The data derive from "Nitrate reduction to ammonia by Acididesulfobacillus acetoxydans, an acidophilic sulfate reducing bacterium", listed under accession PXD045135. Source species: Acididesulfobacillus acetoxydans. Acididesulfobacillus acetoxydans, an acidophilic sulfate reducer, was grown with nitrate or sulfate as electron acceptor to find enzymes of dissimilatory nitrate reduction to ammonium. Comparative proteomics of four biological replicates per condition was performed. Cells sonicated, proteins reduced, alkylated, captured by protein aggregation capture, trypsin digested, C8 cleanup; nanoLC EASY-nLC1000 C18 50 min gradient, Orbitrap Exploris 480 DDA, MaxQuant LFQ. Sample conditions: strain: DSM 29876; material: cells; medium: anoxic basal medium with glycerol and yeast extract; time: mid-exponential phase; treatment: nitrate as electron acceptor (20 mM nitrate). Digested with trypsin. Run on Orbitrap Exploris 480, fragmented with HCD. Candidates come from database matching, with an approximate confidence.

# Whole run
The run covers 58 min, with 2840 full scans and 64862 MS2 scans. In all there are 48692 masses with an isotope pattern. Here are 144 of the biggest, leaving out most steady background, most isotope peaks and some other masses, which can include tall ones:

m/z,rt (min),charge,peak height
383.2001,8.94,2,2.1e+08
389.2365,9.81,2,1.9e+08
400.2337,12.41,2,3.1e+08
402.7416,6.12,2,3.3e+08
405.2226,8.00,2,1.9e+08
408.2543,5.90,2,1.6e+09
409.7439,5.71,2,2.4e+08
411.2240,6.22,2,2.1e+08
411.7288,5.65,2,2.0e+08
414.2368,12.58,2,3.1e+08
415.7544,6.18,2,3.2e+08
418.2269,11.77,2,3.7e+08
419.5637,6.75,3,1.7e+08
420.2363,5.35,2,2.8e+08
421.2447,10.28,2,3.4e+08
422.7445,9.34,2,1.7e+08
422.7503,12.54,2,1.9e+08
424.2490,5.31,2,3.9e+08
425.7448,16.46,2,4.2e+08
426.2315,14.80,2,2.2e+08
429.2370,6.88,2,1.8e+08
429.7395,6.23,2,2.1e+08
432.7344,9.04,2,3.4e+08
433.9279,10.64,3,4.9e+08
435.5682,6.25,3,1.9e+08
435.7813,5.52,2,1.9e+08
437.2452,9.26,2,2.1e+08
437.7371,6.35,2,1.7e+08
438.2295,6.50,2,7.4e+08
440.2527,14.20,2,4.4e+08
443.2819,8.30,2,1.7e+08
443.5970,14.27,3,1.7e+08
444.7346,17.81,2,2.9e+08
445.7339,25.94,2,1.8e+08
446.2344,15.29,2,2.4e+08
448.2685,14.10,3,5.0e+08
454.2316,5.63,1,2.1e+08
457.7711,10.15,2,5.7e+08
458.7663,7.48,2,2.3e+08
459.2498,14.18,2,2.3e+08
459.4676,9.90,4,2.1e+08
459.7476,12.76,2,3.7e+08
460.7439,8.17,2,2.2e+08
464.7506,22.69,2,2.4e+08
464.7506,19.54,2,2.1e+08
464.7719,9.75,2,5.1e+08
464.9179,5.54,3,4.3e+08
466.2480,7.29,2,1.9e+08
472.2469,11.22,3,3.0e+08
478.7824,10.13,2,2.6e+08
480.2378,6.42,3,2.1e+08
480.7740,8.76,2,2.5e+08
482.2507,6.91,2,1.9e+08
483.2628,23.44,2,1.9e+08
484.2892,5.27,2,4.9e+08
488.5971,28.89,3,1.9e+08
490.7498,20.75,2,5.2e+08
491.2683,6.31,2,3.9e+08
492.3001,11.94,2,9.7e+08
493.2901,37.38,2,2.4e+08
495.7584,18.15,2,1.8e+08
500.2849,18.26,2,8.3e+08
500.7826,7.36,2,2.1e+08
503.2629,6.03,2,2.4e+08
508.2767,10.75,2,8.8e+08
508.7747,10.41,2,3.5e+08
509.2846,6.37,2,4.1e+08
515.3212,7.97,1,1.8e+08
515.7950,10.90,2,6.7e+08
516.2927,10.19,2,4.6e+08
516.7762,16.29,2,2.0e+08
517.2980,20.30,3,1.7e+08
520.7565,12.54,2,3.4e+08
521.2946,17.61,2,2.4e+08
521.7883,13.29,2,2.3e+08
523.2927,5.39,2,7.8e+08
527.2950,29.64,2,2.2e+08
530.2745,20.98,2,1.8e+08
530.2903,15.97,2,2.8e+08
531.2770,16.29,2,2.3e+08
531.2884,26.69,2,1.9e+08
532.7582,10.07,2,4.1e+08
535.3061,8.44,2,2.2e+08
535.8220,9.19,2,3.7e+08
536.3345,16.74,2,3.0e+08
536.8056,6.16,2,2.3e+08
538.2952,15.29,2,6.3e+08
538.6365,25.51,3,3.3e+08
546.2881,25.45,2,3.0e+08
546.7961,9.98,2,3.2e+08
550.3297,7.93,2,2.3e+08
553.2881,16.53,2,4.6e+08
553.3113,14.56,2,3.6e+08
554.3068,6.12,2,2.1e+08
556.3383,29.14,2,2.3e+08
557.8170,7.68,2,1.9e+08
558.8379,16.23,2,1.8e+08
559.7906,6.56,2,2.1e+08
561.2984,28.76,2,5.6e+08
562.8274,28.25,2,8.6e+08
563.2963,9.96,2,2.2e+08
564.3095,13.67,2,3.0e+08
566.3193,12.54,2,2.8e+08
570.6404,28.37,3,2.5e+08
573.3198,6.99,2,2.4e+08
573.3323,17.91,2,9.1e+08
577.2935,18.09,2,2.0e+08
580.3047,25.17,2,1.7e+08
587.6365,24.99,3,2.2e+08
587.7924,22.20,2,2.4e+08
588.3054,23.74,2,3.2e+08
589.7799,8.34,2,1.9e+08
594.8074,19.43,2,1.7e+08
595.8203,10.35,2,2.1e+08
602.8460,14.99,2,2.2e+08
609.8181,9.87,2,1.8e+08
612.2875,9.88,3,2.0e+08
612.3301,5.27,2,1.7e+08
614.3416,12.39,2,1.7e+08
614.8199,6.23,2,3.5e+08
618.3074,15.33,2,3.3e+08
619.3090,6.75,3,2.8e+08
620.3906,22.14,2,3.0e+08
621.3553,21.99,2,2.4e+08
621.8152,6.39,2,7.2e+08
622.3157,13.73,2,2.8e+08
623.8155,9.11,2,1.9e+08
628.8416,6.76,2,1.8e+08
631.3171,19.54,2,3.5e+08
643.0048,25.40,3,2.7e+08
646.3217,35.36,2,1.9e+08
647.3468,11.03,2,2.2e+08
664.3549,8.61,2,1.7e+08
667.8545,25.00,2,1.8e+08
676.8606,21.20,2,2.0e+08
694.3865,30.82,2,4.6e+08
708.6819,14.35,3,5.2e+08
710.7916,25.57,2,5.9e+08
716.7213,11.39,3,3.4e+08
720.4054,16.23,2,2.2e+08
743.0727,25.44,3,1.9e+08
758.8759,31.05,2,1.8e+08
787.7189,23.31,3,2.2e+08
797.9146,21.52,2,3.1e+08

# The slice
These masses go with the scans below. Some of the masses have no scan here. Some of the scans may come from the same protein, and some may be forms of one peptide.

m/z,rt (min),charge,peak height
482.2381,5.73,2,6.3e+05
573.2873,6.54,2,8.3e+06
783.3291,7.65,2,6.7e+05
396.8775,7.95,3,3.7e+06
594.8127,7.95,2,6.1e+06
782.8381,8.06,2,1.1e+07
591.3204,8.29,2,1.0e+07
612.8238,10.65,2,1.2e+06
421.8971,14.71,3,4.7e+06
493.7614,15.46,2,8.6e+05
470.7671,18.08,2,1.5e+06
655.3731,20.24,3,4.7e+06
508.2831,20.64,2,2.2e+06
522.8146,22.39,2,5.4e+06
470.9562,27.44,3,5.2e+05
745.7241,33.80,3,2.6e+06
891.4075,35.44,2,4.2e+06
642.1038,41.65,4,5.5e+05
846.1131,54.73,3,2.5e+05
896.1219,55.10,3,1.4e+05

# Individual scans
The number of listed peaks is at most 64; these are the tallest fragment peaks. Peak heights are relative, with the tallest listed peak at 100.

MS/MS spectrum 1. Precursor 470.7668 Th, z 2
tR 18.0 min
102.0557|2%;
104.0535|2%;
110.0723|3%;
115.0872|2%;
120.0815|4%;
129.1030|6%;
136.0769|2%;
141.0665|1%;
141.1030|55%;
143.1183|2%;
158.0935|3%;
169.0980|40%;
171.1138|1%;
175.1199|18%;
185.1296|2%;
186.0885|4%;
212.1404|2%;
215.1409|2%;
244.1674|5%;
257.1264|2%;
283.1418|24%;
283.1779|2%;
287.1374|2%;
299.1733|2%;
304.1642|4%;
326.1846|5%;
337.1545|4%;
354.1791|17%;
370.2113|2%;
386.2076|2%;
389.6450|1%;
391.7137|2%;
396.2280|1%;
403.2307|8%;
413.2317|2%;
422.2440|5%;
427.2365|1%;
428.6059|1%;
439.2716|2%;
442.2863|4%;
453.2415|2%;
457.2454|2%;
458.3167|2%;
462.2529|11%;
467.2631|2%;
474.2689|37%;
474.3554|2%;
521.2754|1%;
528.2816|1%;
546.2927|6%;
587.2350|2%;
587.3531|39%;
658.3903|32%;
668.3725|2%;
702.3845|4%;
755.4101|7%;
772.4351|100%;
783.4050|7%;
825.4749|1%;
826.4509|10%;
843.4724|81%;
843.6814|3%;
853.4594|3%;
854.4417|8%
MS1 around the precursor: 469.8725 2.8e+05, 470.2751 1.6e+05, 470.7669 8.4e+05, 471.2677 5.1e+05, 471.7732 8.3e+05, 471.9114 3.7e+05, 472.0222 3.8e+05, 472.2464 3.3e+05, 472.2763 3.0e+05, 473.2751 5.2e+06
Matches:
  PANALAVER	very high
Identified fragments:
  102.0557 immonium E
  141.1030 a2+
  143.1183 int AV-CO
  158.0935 y1-NH3+
  169.0980 b2+
  171.1138 int AV
  175.1199 y1+
  185.1296 int AL
  186.0885 int AN
  257.1264 int ANA
  283.1418 b3+
  287.1374 y2-NH3+
  299.1733 int NAL
  304.1642 y2+
  326.1846 a4+
  337.1545 b4-NH3+
  354.1791 b4+
  370.2113 int ANAL
  386.2076 y3-NH3+
  403.2307 y3+
  413.2317 y8-H2O++
  422.2440 y8++
  439.2716 a5+
  457.2454 y4-NH3+
  462.2529 p-NH3++
  467.2631 b5+
  474.2689 y4+
  521.2754 b6-NH3+
  587.3531 y5+
  658.3903 y6+
  755.4101 y7-NH3+
  772.4351 y7+
  826.4509 y8-NH3+
  843.4724 y8+

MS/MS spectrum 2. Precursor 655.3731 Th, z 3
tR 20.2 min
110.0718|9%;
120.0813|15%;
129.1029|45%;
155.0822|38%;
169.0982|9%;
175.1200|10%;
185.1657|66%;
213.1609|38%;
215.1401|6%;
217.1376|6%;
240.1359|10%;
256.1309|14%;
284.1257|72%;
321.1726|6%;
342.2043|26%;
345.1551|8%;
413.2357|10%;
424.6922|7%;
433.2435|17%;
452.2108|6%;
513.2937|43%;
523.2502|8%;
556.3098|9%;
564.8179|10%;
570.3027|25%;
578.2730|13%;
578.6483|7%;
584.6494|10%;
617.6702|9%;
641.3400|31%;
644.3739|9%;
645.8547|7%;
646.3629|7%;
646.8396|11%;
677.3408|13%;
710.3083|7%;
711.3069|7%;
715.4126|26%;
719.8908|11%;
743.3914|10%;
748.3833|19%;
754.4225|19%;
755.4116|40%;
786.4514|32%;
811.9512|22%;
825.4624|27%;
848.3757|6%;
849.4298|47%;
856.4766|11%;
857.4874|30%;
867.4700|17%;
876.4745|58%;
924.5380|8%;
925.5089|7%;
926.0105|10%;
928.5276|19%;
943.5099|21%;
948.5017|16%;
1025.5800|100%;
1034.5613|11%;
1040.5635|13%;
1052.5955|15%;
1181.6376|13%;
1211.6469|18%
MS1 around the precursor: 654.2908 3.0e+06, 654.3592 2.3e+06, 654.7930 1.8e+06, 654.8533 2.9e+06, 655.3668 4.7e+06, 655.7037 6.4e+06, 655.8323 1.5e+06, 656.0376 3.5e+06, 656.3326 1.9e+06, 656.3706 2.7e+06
Matches:
  LVEIAEKEGAVAIAHGATGK	very high
Identified fragments:
  110.0718 immonium H
  129.1029 y1-H2O+
  185.1657 a2+
  213.1609 b2+
  321.1726 y7++
  342.2043 b3+
  413.2357 y9++
  433.2435 y5+
  570.3027 y6+
  584.6494 y18+++
  617.6702 y19+++
  641.3400 y7+
  646.3629 y14-H2O++
  719.8908 y15++
  754.4225 y8+
  755.4116 y16++
  811.9512 y17++
  825.4624 y9+
  867.4700 y18-H2O++
  876.4745 y18++
  924.5380 y10+
  926.0105 y19++
  1040.5635 b10+
  1052.5955 y12+
  1181.6376 y13+
Probable second peptide in the scan: FGGTVTAVSMGGAR, 2+, precursor 655.83. Ions: y1+ 175.1200, y6+ 578.2730, y7+ 677.3408, y8+ 748.3833, y9+ 849.4298, y10+ 948.5017

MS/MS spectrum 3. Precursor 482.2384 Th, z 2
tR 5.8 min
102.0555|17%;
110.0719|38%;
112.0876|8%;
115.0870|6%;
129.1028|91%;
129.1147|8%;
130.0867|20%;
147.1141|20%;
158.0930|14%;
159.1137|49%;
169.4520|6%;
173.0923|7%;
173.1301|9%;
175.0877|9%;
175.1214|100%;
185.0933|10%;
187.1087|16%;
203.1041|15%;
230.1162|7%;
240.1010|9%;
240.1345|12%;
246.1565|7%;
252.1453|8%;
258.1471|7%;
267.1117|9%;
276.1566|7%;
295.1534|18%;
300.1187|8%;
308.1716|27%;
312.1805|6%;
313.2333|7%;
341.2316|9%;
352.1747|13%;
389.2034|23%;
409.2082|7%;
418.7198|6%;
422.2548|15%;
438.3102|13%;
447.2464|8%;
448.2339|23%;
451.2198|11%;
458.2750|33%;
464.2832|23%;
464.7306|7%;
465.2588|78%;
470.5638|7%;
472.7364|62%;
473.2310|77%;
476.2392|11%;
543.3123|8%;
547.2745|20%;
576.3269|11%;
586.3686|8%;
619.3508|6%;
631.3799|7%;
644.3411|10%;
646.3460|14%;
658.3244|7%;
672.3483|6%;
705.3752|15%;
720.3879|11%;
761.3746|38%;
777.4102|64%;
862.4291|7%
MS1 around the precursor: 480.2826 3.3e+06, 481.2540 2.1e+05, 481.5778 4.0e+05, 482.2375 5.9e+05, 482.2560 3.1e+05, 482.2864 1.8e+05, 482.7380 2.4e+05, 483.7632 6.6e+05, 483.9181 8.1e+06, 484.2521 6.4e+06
Matches:
  TTDVAAEEK	very high
Identified fragments:
  102.0555 immonium E
  129.1028 y1-H2O+
  130.0867 y1-NH3+
  147.1141 y1+
  185.0933 b2-H2O+
  203.1041 b2+
  258.1471 y2-H2O+
  276.1566 y2+
  300.1187 b3-H2O+
  473.2310 p-H2O++
  476.2392 y4+
  547.2745 y5+
  646.3460 y6+
  761.3746 y7+
  862.4291 y8+

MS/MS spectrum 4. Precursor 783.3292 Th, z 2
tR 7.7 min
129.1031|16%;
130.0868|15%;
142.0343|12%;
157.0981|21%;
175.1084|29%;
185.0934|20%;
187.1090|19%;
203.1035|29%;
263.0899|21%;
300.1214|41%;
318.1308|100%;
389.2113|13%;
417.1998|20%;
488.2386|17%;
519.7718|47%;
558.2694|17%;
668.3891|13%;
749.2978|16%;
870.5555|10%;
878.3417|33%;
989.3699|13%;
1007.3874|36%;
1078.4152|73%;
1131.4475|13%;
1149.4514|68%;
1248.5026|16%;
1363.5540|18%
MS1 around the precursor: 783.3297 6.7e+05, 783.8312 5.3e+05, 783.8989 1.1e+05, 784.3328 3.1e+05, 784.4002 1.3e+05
Compared with scan 3, the neutral mass is about 602.18 Da heavier. The peaks in common include scan 3's b2+. Shifted by that mass: scan 3's y1+ to 749.2978 (y7+ here), y2+ to 878.3417 (y8+ here), y4+ to 1078.4152 (y10+ here), y5+ to 1149.4514 (y11+ here), y7+ to 1363.5540 (y13+ here).
Matches:
  TTDVAAEEKN(deam)GADDE	high
Identified fragments:
  175.1084 a2+
  185.0934 b2-H2O+
  203.1035 b2+
  263.0899 y2+
  300.1214 b3-H2O+
  318.1308 b3+
  417.1998 b4+
  488.2386 b5+
  749.2978 y7+
  878.3417 y8+
  989.3699 y9-H2O+
  1007.3874 y9+
  1078.4152 y10+
  1131.4475 y11-H2O+
  1149.4514 y11+
  1363.5540 y13+

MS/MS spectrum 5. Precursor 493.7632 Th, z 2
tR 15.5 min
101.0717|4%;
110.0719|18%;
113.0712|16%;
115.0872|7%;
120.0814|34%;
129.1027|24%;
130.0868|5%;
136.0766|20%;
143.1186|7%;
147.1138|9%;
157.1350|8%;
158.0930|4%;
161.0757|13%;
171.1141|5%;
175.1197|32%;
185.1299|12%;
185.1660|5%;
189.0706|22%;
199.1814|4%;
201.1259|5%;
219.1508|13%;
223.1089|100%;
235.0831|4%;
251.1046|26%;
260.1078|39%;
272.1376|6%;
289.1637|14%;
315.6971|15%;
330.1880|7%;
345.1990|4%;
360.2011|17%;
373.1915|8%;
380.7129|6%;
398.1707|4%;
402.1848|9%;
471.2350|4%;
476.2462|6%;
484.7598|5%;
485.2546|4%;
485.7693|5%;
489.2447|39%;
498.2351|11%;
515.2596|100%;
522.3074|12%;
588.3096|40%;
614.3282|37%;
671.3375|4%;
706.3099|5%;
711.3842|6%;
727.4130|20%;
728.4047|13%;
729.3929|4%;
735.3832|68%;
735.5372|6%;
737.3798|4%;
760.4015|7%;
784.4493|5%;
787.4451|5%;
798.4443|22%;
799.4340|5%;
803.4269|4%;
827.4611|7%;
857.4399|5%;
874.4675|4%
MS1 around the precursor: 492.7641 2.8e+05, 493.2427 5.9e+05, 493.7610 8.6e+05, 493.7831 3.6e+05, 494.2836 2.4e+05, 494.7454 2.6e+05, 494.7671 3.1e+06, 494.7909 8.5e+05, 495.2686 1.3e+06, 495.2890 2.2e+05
Matches:
  GMALVPENR	very high
Identified fragments:
  158.0930 y1-NH3+
  161.0757 a2+
  175.1197 y1+
  189.0706 b2+
  260.1078 b3+
  272.1376 y2-NH3+
  289.1637 y2+
  345.1990 a4+
  373.1915 b4+
  484.7598 p-H2O++
  498.2351 y4-NH3+
  515.2596 y4+
  614.3282 y5+
  727.4130 y6+
  798.4443 y7+
Probable second peptide in the scan: SYFVEANR, 2+, precursor 493.24. Ions: b2+ 251.1046, y3+ 360.2011, b3+ 398.1707, y4+ 489.2447, y5+ 588.3096, y6+ 735.3832

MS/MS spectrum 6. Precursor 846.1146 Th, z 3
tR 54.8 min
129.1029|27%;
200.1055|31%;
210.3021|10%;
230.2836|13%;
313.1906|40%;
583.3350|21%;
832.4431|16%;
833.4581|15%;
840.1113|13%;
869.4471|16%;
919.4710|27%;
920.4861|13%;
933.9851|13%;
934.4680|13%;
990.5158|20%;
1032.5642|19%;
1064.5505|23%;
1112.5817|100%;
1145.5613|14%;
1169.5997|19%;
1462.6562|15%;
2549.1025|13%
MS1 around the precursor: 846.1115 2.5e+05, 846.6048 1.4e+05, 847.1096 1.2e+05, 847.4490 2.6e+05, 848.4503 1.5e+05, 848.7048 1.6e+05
Matches:
  QALPFLEGAEDVLVLSGDQPLFR, carrying a sodium ion in place of a proton (+21.982 Da) at an undetermined site	low
Identified fragments:
  200.1055 b2+
  313.1906 b3+
  832.4431 y7+
  840.1113 p-H2O+++
  869.4471 y16++
  919.4710 y8+
  933.9851 y17++
  990.5158 y18++
  1032.5642 y9+
  1112.5817 y20++

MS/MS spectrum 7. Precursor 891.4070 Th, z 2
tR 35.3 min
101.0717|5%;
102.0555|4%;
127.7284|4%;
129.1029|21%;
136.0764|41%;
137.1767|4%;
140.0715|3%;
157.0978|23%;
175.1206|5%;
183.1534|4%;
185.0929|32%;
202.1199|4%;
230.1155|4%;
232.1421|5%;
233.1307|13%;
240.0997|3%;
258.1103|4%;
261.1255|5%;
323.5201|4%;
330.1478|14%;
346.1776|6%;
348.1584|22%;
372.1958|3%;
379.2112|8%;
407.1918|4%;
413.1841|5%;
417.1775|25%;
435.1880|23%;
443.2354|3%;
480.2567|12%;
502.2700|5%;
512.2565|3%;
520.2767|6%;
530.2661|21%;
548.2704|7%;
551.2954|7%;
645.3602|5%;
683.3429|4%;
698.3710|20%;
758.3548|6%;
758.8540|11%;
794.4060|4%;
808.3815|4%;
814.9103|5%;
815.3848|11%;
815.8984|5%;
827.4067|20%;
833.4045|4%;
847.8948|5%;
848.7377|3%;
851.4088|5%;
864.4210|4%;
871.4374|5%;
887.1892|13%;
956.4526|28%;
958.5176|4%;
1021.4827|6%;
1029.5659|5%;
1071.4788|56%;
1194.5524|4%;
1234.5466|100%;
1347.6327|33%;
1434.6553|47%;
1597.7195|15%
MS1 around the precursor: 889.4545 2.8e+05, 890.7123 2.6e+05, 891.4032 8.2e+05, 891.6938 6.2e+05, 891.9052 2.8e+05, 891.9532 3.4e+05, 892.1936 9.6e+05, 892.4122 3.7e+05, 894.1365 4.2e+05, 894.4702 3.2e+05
Matches:
  SPYSLYDEEFATFGR	very high
Identified fragments:
  102.0555 immonium E
  136.0764 immonium Y
  157.0978 a2+
  175.1206 y1+
  185.0929 b2+
  232.1421 y2+
  233.1307 int PY-CO
  261.1255 int PY
  330.1478 b3-H2O+
  348.1584 b3+
  379.2112 y3+
  407.1918 a4+
  417.1775 b4-H2O+
  435.1880 b4+
  480.2567 y4+
  520.2767 a5+
  530.2661 b5-H2O+
  548.2704 b5+
  551.2954 y5+
  698.3710 y6+
  827.4067 y7+
  847.8948 y14++
  956.4526 y8+
  1071.4788 y9+
  1234.5466 y10+
  1347.6327 y11+
  1434.6553 y12+
  1597.7195 y13+

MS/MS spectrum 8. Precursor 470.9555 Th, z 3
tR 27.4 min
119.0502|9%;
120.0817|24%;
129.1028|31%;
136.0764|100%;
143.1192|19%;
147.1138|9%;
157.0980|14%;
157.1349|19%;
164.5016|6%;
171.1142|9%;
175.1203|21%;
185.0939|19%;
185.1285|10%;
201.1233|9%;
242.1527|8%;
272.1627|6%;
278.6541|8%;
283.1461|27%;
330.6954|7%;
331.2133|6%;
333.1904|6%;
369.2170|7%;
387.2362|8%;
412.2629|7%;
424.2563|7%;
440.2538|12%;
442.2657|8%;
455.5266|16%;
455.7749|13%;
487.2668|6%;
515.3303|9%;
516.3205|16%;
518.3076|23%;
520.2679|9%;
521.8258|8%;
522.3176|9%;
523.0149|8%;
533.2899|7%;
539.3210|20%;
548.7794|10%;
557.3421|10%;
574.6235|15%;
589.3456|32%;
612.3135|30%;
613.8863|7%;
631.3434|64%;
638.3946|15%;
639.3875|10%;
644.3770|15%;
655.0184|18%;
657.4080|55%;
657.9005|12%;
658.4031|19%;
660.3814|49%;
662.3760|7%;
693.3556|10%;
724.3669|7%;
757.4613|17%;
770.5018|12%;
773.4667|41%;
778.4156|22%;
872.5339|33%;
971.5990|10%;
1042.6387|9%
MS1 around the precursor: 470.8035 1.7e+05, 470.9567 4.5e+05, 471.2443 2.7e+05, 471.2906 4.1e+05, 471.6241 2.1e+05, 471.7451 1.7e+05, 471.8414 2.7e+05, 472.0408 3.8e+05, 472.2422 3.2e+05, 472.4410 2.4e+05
Matches:
  PSLAAVVLAAGKGTR	very high
Identified fragments:
  157.0980 a2+
  175.1203 y1+
  185.0939 b2+
  242.1527 int AAV
  272.1627 int SLA
  330.6954 y7++
  333.1904 y3+
  369.2170 b4+
  387.2362 y8++
  440.2538 b5+
  518.3076 y5+
  521.8258 y11++
  539.3210 b6+
  557.3421 y12++
  589.3456 y6+
  613.8863 y13++
  638.3946 b7+
  657.4080 y14++
  660.3814 y7+
  773.4667 y8+
  872.5339 y9+
  971.5990 y10+
  1042.6387 y11+

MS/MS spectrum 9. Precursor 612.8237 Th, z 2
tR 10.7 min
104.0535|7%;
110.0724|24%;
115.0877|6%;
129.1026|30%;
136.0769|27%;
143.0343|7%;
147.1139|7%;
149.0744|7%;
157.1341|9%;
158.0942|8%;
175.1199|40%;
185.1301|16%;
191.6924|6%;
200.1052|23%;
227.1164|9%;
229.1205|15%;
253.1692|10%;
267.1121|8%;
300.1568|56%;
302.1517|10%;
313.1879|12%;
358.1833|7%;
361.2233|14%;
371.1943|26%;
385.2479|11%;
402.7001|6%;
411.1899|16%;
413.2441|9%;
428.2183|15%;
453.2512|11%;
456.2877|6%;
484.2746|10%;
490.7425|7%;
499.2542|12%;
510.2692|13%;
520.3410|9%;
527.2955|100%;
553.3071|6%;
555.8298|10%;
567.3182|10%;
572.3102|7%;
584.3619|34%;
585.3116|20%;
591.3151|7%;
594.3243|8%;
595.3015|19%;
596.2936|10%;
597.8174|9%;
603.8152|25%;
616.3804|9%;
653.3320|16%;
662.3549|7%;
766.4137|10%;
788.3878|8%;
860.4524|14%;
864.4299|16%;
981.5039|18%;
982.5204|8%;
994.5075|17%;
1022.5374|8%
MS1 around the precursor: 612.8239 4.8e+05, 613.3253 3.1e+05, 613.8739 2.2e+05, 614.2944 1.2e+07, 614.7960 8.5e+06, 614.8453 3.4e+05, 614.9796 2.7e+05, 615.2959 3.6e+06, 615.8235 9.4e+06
Matches:
  SRNTLYESVR	very high
Identified fragments:
  136.0769 immonium Y
  158.0942 y1-NH3+
  175.1199 y1+
  227.1164 b2-NH3+
  358.1833 b3+
  361.2233 y3+
  572.3102 b5+
  603.8152 p-H2O++
  653.3320 y5+
  766.4137 y6+
  864.4299 b7+
  981.5039 y8+

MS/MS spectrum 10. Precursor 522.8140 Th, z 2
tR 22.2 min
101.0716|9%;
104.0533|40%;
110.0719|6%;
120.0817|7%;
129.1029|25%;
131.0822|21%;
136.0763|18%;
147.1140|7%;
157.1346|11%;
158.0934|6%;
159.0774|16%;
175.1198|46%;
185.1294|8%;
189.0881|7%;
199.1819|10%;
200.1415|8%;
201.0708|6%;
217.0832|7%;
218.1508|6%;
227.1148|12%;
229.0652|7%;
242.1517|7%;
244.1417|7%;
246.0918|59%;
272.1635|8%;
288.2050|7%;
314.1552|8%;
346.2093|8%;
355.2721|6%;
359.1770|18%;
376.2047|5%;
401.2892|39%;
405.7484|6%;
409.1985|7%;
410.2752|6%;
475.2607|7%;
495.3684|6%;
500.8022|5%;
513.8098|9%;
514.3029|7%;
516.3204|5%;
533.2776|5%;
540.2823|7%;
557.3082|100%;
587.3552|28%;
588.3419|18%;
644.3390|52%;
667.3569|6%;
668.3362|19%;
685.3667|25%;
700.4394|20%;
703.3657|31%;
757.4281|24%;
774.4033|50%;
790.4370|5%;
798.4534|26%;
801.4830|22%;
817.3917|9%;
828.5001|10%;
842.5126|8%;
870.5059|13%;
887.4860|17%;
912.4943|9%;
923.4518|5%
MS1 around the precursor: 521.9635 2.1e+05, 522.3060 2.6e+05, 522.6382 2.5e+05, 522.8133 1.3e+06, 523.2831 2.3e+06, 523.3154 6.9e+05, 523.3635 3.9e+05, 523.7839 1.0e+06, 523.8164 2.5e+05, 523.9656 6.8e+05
Matches:
  SRTLADLIR	very high
Identified fragments:
  158.0934 y1-NH3+
  175.1198 y1+
  227.1148 b2-NH3+
  244.1417 b2+
  288.2050 y2+
  401.2892 y3+
  513.8098 p-H2O++
  514.3029 p-NH3++
  516.3204 y4+
  587.3552 y5+
  644.3390 b6+
  700.4394 y6+
  757.4281 b7+
  801.4830 y7+
  842.5126 a8+
  870.5059 b8+

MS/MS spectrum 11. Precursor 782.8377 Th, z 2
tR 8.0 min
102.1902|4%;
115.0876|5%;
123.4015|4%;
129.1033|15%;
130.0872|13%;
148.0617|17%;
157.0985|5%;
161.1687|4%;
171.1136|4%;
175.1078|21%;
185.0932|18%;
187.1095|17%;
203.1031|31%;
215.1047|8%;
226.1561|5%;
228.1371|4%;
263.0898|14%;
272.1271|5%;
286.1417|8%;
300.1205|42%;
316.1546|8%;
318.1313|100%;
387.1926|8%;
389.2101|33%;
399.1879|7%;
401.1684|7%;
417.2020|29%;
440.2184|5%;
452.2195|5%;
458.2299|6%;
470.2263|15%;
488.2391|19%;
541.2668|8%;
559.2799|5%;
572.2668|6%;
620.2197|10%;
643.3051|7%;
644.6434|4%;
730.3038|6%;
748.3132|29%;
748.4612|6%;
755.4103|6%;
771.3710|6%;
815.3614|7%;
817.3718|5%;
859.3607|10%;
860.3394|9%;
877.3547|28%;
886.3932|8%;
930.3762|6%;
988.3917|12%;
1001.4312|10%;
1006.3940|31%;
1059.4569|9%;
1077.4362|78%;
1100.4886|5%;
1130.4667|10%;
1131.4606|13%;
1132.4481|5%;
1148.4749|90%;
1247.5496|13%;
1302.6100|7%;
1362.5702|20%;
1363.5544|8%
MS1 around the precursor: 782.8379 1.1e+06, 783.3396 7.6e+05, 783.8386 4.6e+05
Compared with scan 4, this peptide measures about 0.98 Da lighter. Recurring here: that scan's b2+, b3+, b4+, b5+ and y2+. Shifted by that mass: that scan's y7+ to 748.3132, y8+ to 877.3547, y9+ to 1006.3940, y10+ to 1077.4362, y11+ to 1148.4749.
Matches:
  TTDVAAEEKNGADDE	very high
Identified fragments:
  148.0617 y1+
  171.1136 int VA
  175.1078 a2+
  185.0932 b2-H2O+
  187.1095 int DV-CO
  203.1031 b2+
  215.1047 int DV
  263.0898 y2+
  272.1271 int AAE
  286.1417 int DVA
  300.1205 b3-H2O+
  316.1546 int TDV
  318.1313 b3+
  387.1926 int EEK
  399.1879 b4-H2O+
  401.1684 int AAEE
  417.2020 b4+
  458.2299 int AEEK
  470.2263 b5-H2O+
  488.2391 b5+
  541.2668 b6-H2O+
  559.2799 b6+
  620.2197 y6+
  730.3038 y7-H2O+
  748.3132 y7+
  817.3718 b8+
  859.3607 y8-H2O+
  860.3394 y8-NH3+
  877.3547 y8+
  988.3917 y9-H2O+
  1006.3940 y9+
  1077.4362 y10+
  1130.4667 y11-H2O+
  1131.4606 y11-NH3+
  1148.4749 y11+
  1247.5496 y12+
  1302.6100 b13+
  1362.5702 y13+

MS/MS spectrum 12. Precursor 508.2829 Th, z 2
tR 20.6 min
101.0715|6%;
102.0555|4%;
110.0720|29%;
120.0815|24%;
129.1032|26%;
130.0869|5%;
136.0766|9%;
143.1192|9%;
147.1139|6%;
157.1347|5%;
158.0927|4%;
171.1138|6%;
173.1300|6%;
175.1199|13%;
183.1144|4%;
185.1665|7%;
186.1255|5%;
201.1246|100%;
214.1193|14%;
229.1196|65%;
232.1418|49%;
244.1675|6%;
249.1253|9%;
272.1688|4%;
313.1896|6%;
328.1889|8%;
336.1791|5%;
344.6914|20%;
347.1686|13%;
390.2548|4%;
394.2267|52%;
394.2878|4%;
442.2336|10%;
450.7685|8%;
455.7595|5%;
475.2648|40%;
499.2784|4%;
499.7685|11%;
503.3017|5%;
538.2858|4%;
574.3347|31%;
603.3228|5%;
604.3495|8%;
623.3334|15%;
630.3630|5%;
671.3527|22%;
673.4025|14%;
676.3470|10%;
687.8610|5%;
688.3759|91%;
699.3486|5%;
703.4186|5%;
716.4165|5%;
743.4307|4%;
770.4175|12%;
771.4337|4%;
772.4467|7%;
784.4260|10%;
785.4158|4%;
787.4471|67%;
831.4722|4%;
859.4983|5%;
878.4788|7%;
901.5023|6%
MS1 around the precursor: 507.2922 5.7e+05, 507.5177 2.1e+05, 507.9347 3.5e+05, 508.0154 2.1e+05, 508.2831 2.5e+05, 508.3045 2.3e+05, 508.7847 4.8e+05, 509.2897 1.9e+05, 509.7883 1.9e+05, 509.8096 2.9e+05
Matches:
  DGK(ac)VVATQR	moderate
Identified fragments:
  101.0715 immonium Q
  143.1192 immonium K(ac)
  158.0927 y1-NH3+
  175.1199 y1+
  442.2336 b4+
  450.7685 y8++
  475.2648 y4+
  499.2784 p-H2O++
  499.7685 p-NH3++
  574.3347 y5+
  673.4025 y6+

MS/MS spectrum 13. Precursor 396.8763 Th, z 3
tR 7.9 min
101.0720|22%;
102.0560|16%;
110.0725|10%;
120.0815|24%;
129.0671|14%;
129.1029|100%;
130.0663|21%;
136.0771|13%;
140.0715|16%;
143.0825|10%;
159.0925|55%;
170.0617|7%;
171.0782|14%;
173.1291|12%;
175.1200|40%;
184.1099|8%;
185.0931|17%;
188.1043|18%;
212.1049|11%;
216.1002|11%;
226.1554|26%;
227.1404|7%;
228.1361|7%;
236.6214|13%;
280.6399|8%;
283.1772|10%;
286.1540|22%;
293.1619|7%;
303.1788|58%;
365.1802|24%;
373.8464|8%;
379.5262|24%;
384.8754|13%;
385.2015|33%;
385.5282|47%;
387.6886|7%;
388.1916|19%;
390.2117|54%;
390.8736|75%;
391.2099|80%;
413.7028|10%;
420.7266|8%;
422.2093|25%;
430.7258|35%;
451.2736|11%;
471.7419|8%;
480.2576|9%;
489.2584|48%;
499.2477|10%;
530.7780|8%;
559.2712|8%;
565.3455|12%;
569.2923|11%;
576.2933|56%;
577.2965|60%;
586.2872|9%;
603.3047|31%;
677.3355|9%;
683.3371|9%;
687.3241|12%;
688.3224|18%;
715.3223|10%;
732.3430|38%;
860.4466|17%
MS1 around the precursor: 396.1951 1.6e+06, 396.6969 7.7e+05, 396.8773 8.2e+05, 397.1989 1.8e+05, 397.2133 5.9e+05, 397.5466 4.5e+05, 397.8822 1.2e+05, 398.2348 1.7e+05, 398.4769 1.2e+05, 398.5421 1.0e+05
Matches:
  QTVKENWQR	very high
Identified fragments:
  101.0720 a1+
  102.0560 immonium E
  159.0925 immonium W
  175.1200 y1+
  212.1049 b2-H2O+
  236.6214 y3-NH3++
  286.1540 y2-NH3+
  303.1788 y2+
  390.8736 p-H2O+++
  391.2099 p-H2O+++ iso1
  422.2093 y6-NH3++
  430.7258 y6++
  471.7419 y7-NH3++
  480.2576 y7++
  489.2584 y3+
  499.2477 b8-NH3++
  530.7780 y8++
  569.2923 b5-NH3+
  603.3047 y4+
  683.3371 b6-NH3+
  715.3223 y5-NH3+
  732.3430 y5+
  860.4466 y6+

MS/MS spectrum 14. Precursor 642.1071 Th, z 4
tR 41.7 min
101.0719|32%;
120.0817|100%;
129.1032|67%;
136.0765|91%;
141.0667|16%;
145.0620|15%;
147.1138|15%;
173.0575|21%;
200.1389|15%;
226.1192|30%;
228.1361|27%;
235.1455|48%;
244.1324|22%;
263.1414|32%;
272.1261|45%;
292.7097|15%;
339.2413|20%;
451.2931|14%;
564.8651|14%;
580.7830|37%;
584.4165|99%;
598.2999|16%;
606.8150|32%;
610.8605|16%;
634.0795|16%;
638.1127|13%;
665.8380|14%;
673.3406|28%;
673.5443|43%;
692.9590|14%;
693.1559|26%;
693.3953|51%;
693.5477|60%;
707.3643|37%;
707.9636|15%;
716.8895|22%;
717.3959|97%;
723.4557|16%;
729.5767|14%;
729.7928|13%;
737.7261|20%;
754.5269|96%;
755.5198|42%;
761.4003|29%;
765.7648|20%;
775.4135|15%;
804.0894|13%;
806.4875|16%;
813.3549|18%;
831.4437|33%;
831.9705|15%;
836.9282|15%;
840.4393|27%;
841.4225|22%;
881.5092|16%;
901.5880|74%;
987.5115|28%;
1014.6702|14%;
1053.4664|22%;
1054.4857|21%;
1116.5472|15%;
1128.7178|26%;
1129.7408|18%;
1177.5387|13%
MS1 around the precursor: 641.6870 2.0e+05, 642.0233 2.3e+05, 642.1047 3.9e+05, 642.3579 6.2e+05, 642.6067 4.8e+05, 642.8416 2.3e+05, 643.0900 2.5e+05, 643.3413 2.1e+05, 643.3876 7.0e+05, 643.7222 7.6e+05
Matches:
  DGVYNQKDAEGFINLFGLPLKVK	high
Identified fragments:
  101.0719 immonium Q
  120.0817 immonium F
  129.1032 y1-H2O+
  136.0765 immonium Y
  145.0620 a2+
  147.1138 y1+
  173.0575 b2+
  244.1324 a3+
  272.1261 b3+
  292.7097 y5++
  339.2413 int PLK
  451.2931 y8++
  564.8651 y10++
  584.4165 y5+
  723.4557 y13++
  754.5269 y7+
  901.5880 y8+
  1014.6702 y9+
  1128.7178 y10+
  1177.5387 b11+

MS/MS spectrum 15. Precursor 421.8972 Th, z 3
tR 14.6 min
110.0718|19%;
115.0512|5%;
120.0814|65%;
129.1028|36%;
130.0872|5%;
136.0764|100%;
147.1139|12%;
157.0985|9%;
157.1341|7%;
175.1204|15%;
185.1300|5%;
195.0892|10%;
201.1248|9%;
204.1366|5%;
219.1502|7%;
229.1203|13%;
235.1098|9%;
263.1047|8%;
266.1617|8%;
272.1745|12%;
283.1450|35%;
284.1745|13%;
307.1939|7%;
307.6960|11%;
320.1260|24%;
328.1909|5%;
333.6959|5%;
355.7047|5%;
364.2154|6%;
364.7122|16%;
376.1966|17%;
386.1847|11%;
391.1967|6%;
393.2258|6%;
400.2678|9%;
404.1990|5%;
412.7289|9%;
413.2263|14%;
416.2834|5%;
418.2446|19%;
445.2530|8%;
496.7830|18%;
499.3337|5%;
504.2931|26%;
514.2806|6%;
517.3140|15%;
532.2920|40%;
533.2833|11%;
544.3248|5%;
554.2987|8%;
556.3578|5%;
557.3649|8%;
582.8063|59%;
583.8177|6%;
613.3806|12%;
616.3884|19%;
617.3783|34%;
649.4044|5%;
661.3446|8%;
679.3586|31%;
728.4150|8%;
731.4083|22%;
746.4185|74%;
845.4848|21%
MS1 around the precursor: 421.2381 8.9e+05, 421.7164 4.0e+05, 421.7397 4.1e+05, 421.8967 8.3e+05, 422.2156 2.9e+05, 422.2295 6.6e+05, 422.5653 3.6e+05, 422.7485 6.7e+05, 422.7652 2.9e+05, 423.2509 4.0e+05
Matches:
  VGDFVEIKNSR	very high
Identified fragments:
  120.0814 immonium F
  129.1028 a2+
  157.0985 b2+
  175.1204 y1+
  320.1260 int GDF
  364.7122 y6-H2O++
  376.1966 y3+
  496.7830 y8++
  504.2931 y4+
  554.2987 y9++
  582.8063 y10++
  617.3783 y5+
  728.4150 y6-H2O+
  746.4185 y6+
  845.4848 y7+

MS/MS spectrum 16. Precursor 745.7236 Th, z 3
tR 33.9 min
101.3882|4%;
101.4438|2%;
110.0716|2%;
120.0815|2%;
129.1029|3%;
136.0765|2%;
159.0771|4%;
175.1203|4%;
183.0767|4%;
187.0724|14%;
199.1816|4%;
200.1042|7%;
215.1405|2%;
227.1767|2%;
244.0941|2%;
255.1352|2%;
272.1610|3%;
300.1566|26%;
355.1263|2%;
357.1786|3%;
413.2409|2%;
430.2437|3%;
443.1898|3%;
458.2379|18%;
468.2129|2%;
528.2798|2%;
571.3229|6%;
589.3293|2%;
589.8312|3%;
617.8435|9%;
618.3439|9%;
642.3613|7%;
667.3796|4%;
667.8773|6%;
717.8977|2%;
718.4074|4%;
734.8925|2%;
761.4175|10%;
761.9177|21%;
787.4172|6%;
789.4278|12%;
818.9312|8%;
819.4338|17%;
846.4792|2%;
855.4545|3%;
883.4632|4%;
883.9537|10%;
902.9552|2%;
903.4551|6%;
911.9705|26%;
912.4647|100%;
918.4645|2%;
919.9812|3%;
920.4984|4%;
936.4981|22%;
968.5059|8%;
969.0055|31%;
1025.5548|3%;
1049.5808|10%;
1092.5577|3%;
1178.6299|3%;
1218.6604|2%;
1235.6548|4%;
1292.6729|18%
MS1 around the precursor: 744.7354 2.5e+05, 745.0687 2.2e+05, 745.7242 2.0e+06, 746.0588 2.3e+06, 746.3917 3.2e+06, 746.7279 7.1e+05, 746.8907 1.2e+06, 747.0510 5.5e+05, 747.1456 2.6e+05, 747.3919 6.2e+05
Matches:
  DALIGEDSTVGPFAYLRPGTR	very high
Identified fragments:
  120.0815 immonium F
  136.0765 immonium Y
  159.0771 a2+
  175.1203 y1+
  187.0724 b2+
  272.1610 a3+
  300.1566 b3+
  413.2409 b4+
  430.2437 y4+
  589.3293 y10++
  589.8312 y10++ iso1
  617.8435 y11++
  618.3439 y11++ iso1
  667.3796 y12++
  667.8773 y12++ iso1
  717.8977 y13++
  761.4175 y14++
  818.9312 y15++
  883.4632 y16++
  902.9552 y17-H2O++
  903.4551 b17++
  911.9705 y17++
  968.5059 y18++

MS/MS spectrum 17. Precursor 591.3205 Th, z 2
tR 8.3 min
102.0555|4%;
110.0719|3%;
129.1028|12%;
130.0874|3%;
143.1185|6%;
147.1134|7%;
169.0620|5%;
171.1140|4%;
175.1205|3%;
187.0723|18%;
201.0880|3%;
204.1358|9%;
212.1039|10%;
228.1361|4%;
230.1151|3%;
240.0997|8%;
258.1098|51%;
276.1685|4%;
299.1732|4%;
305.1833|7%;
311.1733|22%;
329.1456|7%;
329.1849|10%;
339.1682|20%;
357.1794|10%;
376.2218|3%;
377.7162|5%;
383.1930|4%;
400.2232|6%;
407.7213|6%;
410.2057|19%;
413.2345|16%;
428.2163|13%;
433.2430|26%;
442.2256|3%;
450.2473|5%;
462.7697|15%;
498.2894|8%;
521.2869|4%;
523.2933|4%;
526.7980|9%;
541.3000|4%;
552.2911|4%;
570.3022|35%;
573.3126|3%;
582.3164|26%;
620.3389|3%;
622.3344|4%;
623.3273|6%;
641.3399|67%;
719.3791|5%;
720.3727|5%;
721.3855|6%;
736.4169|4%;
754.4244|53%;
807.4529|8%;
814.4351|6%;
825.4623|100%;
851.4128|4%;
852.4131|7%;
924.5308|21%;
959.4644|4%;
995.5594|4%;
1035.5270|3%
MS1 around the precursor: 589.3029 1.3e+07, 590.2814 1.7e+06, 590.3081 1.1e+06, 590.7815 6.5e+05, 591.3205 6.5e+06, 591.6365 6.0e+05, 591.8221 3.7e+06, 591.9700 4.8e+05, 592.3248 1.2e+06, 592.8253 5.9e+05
Relative to scan 2, the neutral mass is about 782.47 Da lighter. The peaks in common include that scan's y5+, y6+, y7+, y8+, y9+, y9++ and y10+.
Matches:
  EGAVAIAHGATGK	very high
Identified fragments:
  102.0555 a1+
  110.0719 immonium H
  129.1028 y1-H2O+
  130.0874 y1-NH3+
  143.1185 int AV-CO
  147.1134 y1+
  169.0620 b2-H2O+
  171.1140 int AV
  187.0723 b2+
  204.1358 y2+
  228.1361 int GAV
  230.1151 a3+
  240.0997 b3-H2O+
  258.1098 b3+
  299.1732 int GAVA
  305.1833 y3+
  329.1849 a4+
  339.1682 b4-H2O+
  357.1794 b4+
  376.2218 y4+
  377.7162 y8++
  400.2232 a5+
  410.2057 b5-H2O+
  413.2345 y9++
  428.2163 b5+
  433.2430 y5+
  462.7697 y10++
  498.2894 y11++
  523.2933 b6-H2O+
  526.7980 y12++
  541.3000 b6+
  552.2911 y6-H2O+
  570.3022 y6+
  582.3164 p-H2O++
  623.3273 y7-H2O+
  641.3399 y7+
  736.4169 y8-H2O+
  754.4244 y8+
  807.4529 y9-H2O+
  825.4623 y9+
  924.5308 y10+
  995.5594 y11+
  1035.5270 b12+

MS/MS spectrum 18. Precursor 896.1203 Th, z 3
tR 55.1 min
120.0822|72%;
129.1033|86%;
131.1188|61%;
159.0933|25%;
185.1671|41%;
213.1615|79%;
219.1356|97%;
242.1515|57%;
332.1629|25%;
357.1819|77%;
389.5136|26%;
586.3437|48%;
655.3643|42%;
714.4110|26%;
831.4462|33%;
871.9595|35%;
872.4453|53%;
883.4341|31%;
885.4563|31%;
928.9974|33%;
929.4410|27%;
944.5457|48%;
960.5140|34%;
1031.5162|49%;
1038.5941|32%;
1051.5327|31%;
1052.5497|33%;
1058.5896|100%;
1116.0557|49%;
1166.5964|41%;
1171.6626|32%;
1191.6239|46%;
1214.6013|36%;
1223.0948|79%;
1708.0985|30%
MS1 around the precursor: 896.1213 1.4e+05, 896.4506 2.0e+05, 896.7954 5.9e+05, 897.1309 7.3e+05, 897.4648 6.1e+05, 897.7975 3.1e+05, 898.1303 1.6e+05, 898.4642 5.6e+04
Matches:
  LQDVEDMLSLINHFAEEGLM(ox)LPR	high
Identified fragments:
  120.0822 immonium F
  242.1515 b2+
  357.1819 b3+
  831.4462 y7+
  871.9595 y15++
  1031.5162 y9+
  1051.5327 y18++
  1116.0557 y19++
  1214.6013 y21-NH3++
  1223.0948 y21++

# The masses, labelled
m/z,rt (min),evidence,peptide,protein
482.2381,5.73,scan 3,TTDVAAEEK,GCN5-related N-acetyltransferase = DSM 18033 (A0A8S0W9B5)
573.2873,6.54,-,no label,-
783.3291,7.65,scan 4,TTDVAAEEKN(deam)GADDE,GCN5-related N-acetyltransferase = DSM 18033 (A0A8S0W9B5)
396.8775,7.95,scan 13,QTVKENWQR,glmU
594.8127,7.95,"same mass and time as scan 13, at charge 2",QTVKENWQR,glmU
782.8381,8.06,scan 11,TTDVAAEEKNGADDE,GCN5-related N-acetyltransferase = DSM 18033 (A0A8S0W9B5)
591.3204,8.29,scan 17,EGAVAIAHGATGK,argG
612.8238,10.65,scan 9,SRNTLYESVR,GCN5-related N-acetyltransferase = DSM 18033 (A0A8S0W9B5)
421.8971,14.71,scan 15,VGDFVEIKNSR,glmU
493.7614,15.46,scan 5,GMALVPENR,ABC transporter (A0A8S0XW73)
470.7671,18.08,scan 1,PANALAVER,glmU
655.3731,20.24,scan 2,LVEIAEKEGAVAIAHGATGK,argG
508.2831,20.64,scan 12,DGK(ac)VVATQR (uncertain),"ABC transporter (A0A8S0XW73), if the peptide is right"
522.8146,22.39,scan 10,SRTLADLIR,glmU
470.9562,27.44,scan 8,PSLAAVVLAAGKGTR,glmU
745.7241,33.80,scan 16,DALIGEDSTVGPFAYLRPGTR,glmU
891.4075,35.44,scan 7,SPYSLYDEEFATFGR,argG
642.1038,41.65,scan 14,DGVYNQKDAEGFINLFGLPLKVK,argG
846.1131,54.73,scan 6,QALPFLEGAEDVLVLSGDQPLFR with a sodium ion in place of a proton (+21.982 Da) (unlocalised) (only a guess),"glmU, if the peptide is right"
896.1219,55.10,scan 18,LQDVEDMLSLINHFAEEGLM(ox)LPR,GCN5-related N-acetyltransferase = DSM 18033 (A0A8S0W9B5)

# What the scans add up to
- Scans 1, 8, 10, 13, 15 and 16: 6 peptides of Bifunctional protein GlmU (glmU, A0A8S0WVV4). These scans cover residues 2-16, 108-116, 315-335, 342-352, 430-438 and 441-449 of its 453 residues. Scan 6 may belong here too.
- Scans 2, 7, 14 and 17: 4 peptides of Argininosuccinate synthase (argG, A0A8S0VW08). These scans cover residues 100-119 and 354-391 of its 401 residues.
- Scans 3, 4, 9, 11 and 18: 4 peptides of GCN5-related N-acetyltransferase = DSM 18033 (DEACI_0344, A0A8S0W9B5). These scans cover residues 8-40 and 161-175 of its 175 residues.